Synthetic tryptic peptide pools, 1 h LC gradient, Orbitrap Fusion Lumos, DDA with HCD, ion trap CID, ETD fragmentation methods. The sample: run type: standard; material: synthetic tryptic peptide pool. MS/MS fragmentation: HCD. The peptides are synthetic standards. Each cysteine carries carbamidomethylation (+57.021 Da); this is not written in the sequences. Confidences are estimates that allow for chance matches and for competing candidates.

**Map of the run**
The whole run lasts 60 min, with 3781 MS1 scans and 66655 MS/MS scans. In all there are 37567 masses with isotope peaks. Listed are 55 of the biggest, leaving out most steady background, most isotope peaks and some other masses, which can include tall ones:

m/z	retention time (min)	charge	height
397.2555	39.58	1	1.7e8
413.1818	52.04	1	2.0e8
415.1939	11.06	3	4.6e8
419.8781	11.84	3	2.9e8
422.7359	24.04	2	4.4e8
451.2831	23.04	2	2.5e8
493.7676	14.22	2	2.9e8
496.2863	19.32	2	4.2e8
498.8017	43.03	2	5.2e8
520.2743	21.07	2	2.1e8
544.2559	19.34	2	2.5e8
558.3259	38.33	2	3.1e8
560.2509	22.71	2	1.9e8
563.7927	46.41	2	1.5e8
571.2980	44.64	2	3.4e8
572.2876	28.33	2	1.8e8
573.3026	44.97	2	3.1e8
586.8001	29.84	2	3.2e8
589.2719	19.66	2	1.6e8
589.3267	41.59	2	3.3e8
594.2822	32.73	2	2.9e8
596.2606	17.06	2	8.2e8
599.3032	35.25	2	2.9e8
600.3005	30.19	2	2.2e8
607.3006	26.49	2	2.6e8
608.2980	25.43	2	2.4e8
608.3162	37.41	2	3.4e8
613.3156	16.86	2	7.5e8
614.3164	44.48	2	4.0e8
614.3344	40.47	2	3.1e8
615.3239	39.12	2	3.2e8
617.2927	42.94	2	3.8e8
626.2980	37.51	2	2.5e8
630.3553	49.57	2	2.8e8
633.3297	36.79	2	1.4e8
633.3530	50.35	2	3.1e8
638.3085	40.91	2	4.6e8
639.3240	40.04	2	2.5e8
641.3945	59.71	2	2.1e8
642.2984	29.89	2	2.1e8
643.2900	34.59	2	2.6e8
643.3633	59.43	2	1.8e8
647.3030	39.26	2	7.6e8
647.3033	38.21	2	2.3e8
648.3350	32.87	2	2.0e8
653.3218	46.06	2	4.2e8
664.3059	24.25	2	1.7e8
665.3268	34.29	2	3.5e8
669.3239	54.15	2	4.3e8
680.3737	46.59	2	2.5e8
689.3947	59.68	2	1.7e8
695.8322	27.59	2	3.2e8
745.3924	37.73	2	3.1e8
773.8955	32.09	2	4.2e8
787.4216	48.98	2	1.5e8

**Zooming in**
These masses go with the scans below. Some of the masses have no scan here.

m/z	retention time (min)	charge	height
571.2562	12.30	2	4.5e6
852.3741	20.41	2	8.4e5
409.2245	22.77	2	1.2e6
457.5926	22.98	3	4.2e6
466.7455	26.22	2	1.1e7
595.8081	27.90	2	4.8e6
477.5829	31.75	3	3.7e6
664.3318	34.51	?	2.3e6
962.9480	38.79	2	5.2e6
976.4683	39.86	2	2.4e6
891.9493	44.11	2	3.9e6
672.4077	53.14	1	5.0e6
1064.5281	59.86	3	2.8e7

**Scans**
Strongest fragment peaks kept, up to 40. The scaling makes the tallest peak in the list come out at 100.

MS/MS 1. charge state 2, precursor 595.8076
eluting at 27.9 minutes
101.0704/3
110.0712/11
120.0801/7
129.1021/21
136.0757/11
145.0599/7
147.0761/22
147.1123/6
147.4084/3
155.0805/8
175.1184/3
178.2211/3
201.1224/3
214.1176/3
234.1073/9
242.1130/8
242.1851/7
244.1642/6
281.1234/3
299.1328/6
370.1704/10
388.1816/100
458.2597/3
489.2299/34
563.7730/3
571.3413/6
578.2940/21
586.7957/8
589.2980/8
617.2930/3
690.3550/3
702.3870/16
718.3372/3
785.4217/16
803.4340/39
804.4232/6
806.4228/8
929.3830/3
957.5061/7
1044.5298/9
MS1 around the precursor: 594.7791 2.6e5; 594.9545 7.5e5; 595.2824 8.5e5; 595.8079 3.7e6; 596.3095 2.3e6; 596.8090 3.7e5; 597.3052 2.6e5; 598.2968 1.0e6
Ion assignments: 147.0761: y2 +GA, 234.1073: y3 +S, 388.1816: y5 +PG, 489.2299: y6 +T, 242.1851: b2 +LK, 458.2597: b4 +ES, 571.3413: b5 +L, 702.3870: b6 +M, 803.4340: b7 +T, 957.5061: b9 +PG, 1044.5298: b10 +S, 370.1704: y5-18, 785.4217: b7-18, 586.7957: p-18^2+, 145.0599: internal GS, 155.0805: internal PG, 201.1224: internal SL, 242.1130: internal PGS, 299.1328: internal PGSG
Suggested sequence: LKESLMTPGSGA
How sure: confident, 99%
Runners-up: none in contention

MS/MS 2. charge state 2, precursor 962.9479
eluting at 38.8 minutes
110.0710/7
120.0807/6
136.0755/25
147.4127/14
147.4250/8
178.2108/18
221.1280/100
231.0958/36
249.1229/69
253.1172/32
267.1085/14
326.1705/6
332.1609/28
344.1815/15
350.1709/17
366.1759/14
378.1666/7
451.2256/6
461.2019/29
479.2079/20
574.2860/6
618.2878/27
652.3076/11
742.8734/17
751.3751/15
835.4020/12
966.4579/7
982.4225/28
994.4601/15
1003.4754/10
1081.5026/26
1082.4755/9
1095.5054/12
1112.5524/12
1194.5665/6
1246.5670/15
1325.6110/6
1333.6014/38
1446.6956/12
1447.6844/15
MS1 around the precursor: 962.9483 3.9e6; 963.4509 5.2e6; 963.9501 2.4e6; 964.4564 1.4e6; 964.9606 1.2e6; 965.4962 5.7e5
Ion assignments: 253.1172: y2 +YA, 618.2878: y5 +HEV, 1003.4754: y9, 1246.5670: y11 +NE, 1333.6014: y12 +S, 1446.6956: y13 +L, 249.1229: b2 +TF, 350.1709: b3 +T, 479.2079: b4 +E, 332.1609: b3-18, 461.2019: b4-18, 574.2860: b5-18, 221.1280: a2, 231.0958: internal TE, 267.1085: internal HE, 326.1705: internal TEL-18, 344.1815: internal TEL, 366.1759: internal HEV, 378.1666: internal FTE, 451.2256: internal ALHE, 110.0710: imm. H, 120.0807: imm. F, 136.0755: imm. Y, 1447.6844: y13 isotope
Suggested sequence: TFTELSNENSALHEVYA
How sure: confident, 99%
Runners-up: none in contention

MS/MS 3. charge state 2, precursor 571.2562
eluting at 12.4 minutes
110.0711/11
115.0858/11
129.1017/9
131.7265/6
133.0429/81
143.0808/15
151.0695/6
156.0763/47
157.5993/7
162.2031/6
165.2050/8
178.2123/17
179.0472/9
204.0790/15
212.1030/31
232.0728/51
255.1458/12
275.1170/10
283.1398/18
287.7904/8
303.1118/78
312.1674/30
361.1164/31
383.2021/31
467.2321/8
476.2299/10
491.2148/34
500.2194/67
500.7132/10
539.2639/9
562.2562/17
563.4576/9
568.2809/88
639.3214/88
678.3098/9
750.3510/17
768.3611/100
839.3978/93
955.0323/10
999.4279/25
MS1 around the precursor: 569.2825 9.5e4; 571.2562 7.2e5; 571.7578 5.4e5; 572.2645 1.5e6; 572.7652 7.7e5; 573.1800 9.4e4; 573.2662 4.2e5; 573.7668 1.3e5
Ion assignments: 156.0763: y1 +H, 255.1458: y2 +V, 312.1674: y3 +G, 383.2021: y4 +A, 568.2809: y6 +GQ, 639.3214: y7 +A, 768.3611: y8 +E, 839.3978: y9 +A, 999.4279: y10 +C, 500.2194: y10^2+, 143.0808: b2 +AA, 303.1118: b3 +C, 750.3510: y8-18, 491.2148: y10-18^2+, 115.0858: a2, 275.1170: a3, 562.2562: p-18^2+, 204.0790: internal AC-28, 232.0728: internal AC, 361.1164: internal CAE, 110.0711: imm. H, 133.0429: imm. C(cam), 500.7132: y10^2+ isotope
Suggested sequence: AACAEAGQAGVH
How sure: confident, 99%
Runners-up: none in contention

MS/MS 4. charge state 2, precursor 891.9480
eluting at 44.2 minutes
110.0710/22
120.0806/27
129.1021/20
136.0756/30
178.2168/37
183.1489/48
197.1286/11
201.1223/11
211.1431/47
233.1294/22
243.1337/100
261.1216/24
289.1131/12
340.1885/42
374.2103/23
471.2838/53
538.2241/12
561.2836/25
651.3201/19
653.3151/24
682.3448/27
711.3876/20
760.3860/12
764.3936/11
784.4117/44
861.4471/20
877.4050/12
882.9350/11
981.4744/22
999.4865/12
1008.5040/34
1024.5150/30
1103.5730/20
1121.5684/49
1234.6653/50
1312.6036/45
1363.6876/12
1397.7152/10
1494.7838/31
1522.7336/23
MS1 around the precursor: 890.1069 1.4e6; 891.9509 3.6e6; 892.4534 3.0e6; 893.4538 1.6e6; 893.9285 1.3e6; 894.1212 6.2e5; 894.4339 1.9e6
Ion assignments: 471.2838: y4, 784.4117: y7 +PSE, 1008.5040: y9 +SH, 1121.5684: y10 +L, 561.2836: y10^2+, 1234.6653: y11 +L, 1397.7152: y12 +Y, 1494.7838: y13 +P, 289.1131: b3 +SSN, 999.4865: b9, 1312.6036: b12 +PSE, 1522.7336: b14 +PL, 243.1337: y2-18, 1103.5730: y10-18, 981.4744: b9-18, 261.1216: a3, 882.9350: p-18^2+, 183.1489: internal PL-28, 201.1223: internal LS, 211.1431: internal PL, 340.1885: internal EPL, 374.2103: internal PYL, 653.3151: internal PSEPLE, 711.3876: internal PYLLSH, 110.0710: imm. H, 136.0756: imm. Y
Suggested sequence: SSNPYLLSHPSEPLEL
How sure: confident, 99%
Runners-up: none in contention

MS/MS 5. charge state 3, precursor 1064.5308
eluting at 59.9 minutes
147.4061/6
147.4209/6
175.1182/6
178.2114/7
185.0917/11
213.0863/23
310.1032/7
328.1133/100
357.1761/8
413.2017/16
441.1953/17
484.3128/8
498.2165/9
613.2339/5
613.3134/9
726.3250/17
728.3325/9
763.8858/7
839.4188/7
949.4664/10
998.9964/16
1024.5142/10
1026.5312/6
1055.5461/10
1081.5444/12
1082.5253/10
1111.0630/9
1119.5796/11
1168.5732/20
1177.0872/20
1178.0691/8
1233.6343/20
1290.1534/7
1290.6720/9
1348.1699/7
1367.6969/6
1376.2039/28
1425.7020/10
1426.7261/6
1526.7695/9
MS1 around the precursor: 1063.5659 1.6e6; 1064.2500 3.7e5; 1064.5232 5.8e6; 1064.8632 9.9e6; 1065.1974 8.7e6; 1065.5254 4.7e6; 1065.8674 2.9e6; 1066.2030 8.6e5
Ion assignments: 175.1182: y1 +R, 613.3134: y4 +FYQ, 728.3325: y5 +D, 1024.5142: y8 +PAK, 1081.5444: y9 +G, 1168.5732: y10 +S, 1425.7020: y13 +GSL, 1526.7695: y14 +T, 763.8858: y14^2+, 949.4664: y17^2+ +EEI, 998.9964: y18^2+ +V, 1055.5461: y19^2+ +L, 1119.5796: y20^2+ +Q, 1177.0872: y21^2+ +D, 1233.6343: y22^2+ +L, 1376.2039: y25^2+ +GDL, 213.0863: b2 +DP, 328.1133: b3 +D, 441.1953: b4 +I, 498.2165: b5 +G, 613.2339: b6 +D, 726.3250: b7 +L, 839.4188: b8 +L, 1082.5253: b10 +DQ, 1290.1534: b25^2+, 1111.0630: y20-17^2+, 1367.6969: y25-17^2+, 310.1032: b3-18, 185.0917: a2, 413.2017: a4, 357.1761: internal LDQ, 1290.6720: b25^2+ isotope, 1426.7261: y13 isotope
Suggested sequence: DPDIGDLLDQLVEEITGSLSGPAKDFYQR
How sure: confident, 99%
Runners-up: none in contention

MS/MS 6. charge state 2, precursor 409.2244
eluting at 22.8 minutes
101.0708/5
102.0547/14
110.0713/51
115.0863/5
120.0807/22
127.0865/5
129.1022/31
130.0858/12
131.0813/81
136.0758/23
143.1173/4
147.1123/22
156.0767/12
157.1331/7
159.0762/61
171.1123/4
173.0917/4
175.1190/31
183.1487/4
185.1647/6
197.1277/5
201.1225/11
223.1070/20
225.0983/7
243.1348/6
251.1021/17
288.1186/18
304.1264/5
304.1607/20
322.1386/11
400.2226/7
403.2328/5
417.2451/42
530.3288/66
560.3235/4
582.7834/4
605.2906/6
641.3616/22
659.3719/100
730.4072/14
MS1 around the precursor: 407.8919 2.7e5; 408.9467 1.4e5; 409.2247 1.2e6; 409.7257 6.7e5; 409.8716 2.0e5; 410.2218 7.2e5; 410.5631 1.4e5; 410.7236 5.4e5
Ion assignments: 175.1190: y1 +R, 304.1607: y2 +E, 417.2451: y3 +L, 530.3288: y4 +L, 659.3719: y5 +E, 730.4072: y6 +A, 159.0762: b2 +SA, 288.1186: b3 +E, 641.3616: y5-18, 131.0813: a2, 400.2226: p-18^2+, 243.1348: internal EL, 102.0547: imm. E
Suggested sequence: SAELLER
How sure: fairly confident, 90%
Runners-up: none in contention

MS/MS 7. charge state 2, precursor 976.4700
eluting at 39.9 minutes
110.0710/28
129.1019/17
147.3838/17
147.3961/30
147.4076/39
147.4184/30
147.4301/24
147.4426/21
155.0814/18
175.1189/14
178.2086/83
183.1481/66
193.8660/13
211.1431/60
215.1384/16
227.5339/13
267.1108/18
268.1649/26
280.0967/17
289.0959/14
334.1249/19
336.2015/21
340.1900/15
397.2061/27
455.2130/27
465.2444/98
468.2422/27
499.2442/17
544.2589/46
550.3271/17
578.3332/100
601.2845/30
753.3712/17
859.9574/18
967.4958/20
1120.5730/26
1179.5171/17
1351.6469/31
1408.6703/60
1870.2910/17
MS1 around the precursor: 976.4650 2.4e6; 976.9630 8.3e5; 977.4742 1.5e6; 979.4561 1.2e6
Ion assignments: 334.1249: y3 +EDA, 544.2589: y5 +PL, 601.2845: y6 +G, 336.2015: b3 +VVH, 465.2444: b4 +E, 578.3332: b5 +L, 1120.5730: b10, 1351.6469: b12 +CA, 1408.6703: b13 +G, 753.3712: b14^2+ +P, 550.3271: a5, 155.0814: internal GP, 183.1481: internal LP-28, 211.1431: internal LP, 215.1384: internal TL, 267.1108: internal HE, 268.1649: internal GPL, 289.0959: internal CAG, 340.1900: internal ELP, 397.2061: internal GPLE, 455.2130: internal PLED, 110.0710: imm. H
Suggested sequence: VVHELPACTLCAGPLEDA
How sure: fairly confident, 90%
Runners-up: none in contention

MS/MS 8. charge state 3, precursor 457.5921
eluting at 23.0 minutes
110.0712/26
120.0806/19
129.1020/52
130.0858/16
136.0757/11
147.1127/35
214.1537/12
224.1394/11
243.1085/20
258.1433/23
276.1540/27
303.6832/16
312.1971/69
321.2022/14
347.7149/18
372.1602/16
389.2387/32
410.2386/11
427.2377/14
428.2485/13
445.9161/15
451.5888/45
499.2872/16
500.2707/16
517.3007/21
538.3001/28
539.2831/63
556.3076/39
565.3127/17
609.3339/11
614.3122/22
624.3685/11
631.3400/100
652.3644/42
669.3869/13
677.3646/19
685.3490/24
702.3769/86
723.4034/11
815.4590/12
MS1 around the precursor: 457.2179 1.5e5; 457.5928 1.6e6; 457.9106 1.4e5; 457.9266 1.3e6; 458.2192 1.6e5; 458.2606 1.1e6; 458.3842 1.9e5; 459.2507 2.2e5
Ion assignments: 147.1127: y1 +K, 276.1540: y2 +E, 389.2387: y3 +L, 517.3007: y4 +Q, 631.3400: y5 +N, 702.3769: y6 +A, 815.4590: y7 +I, 565.3127: y10^2+ +KGE, 556.3076: b5, 669.3869: b6 +I, 129.1020: y1-18, 130.0858: y1-17, 258.1433: y2-18, 499.2872: y4-18, 500.2707: y4-17, 614.3122: y5-17, 685.3490: y6-17, 224.1394: b2-18, 410.2386: b4-17, 538.3001: b5-18, 539.2831: b5-17, 652.3644: b6-17, 723.4034: b7-17, 214.1537: a2, 451.5888: p-18^3+, 243.1085: internal NQ, 428.2485: internal IKGE
Suggested sequence: QIKGEIANQLEK
How sure: confident, 99%
Runners-up: none in contention

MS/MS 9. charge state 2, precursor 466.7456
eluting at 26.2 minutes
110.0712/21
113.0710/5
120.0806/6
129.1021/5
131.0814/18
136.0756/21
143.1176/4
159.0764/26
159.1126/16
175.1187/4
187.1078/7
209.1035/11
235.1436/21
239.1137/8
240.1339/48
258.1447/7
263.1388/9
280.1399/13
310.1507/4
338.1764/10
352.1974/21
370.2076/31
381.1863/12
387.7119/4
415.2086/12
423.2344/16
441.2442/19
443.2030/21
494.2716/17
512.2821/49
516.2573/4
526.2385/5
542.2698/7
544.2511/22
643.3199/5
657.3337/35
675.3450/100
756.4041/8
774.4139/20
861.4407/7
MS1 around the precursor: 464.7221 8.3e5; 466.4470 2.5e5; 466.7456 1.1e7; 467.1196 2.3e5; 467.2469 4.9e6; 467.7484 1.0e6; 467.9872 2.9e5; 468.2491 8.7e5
Ion assignments: 370.2076: y3 +HTL, 441.2442: y4 +A, 512.2821: y5 +A, 675.3450: y6 +Y, 338.1764: y6^2+, 774.4139: y7 +V, 387.7119: y7^2+, 861.4407: y8 +S, 159.0764: b2 +AS, 258.1447: b3 +V, 352.1974: y3-18, 423.2344: y4-18, 494.2716: y5-18, 657.3337: y6-18, 756.4041: y7-18, 240.1339: b3-18, 131.0814: a2, 159.1126: internal SV-28, 187.1078: internal SV, 209.1035: internal AH, 235.1436: internal VY-28, 239.1137: internal HT, 263.1388: internal VY, 280.1399: internal AAH, 310.1507: internal AHT, 381.1863: internal AAHT, 443.2030: internal YAAH, 110.0712: imm. H, 136.0756: imm. Y
Suggested sequence: ASVYAAHTL
How sure: confident, 99%
Runners-up: none in contention

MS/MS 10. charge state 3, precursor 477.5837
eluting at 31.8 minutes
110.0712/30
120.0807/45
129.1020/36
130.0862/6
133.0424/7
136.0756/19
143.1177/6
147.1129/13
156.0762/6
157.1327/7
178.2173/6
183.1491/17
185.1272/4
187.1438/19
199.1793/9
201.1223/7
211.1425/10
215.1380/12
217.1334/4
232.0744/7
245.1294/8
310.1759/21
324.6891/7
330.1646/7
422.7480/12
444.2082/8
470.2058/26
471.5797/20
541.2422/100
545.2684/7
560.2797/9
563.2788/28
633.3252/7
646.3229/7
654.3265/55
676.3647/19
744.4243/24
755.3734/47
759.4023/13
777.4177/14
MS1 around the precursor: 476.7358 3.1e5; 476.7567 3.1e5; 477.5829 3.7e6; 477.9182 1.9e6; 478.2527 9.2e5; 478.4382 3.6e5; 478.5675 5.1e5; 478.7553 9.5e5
Ion assignments: 147.1129: y1 +K, 310.1759: y2 +Y, 470.2058: y3 +C, 541.2422: y4 +A, 654.3265: y5 +L, 755.3734: y6 +T, 563.2788: b5, 676.3647: b6 +L, 777.4177: b7 +T, 129.1020: y1-18, 130.0862: y1-17, 633.3252: y11-18^2+, 545.2684: b5-18, 759.4023: b7-18, 471.5797: p-18^3+, 157.1327: internal AL-28, 185.1272: internal AL, 187.1438: internal LT-28, 215.1380: internal LT, 232.0744: internal AC, 120.0807: imm. F, 133.0424: imm. C(cam), 136.0756: imm. Y
Suggested sequence: FKESALTLACYK
How sure: confident, 99%
Runners-up: none in contention

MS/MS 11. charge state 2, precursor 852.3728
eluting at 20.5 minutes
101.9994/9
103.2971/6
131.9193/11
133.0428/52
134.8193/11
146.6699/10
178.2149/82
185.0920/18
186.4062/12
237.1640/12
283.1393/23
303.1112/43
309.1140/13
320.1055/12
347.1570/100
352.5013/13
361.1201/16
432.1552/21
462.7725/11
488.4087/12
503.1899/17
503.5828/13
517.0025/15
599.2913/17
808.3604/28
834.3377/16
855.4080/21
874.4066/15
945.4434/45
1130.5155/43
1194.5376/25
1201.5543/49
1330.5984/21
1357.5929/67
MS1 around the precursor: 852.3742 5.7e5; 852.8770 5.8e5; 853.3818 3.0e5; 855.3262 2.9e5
Against scan 3, the neutral mass is about 562.23 Da heavier. Shared peaks include that scan's b3. Shifted by that mass: that scan's y3 to 874.4066 (y9 here), y4 to 945.4434 (y10 here), y6 to 1130.5155 (y12 here), y7 to 1201.5543 (y13 here), y8 to 1330.5984 (y14 here).
Ion assignments: 347.1570: y4, 874.4066: y9, 945.4434: y10 +A, 1130.5155: y12 +GQ, 1201.5543: y13 +A, 1330.5984: y14 +E, 303.1112: b3 +AAC, 503.1899: b5 +AE, 1194.5376: b13, 1357.5929: b14 +Y, 185.0920: internal PS, 361.1201: internal CAE, 432.1552: internal ACAE, 133.0428: imm. C(cam)
Suggested sequence: AACAEAGQAGVHAYPSGS
How sure: fairly confident, 90%
Runners-up: none in contention

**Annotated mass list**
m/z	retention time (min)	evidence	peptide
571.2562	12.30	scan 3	AACAEAGQAGVH
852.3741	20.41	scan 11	AACAEAGQAGVHAYPSGS
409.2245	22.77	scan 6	SAELLER
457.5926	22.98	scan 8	QIKGEIANQLEK
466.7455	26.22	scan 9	ASVYAAHTL
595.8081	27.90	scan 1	LKESLMTPGSGA
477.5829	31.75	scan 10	FKESALTLACYK
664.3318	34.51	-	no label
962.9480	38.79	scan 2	TFTELSNENSALHEVYA
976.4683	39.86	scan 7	VVHELPACTLCAGPLEDA
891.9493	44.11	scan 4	SSNPYLLSHPSEPLEL
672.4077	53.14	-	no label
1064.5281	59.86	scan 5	DPDIGDLLDQLVEEITGSLSGPAKDFYQR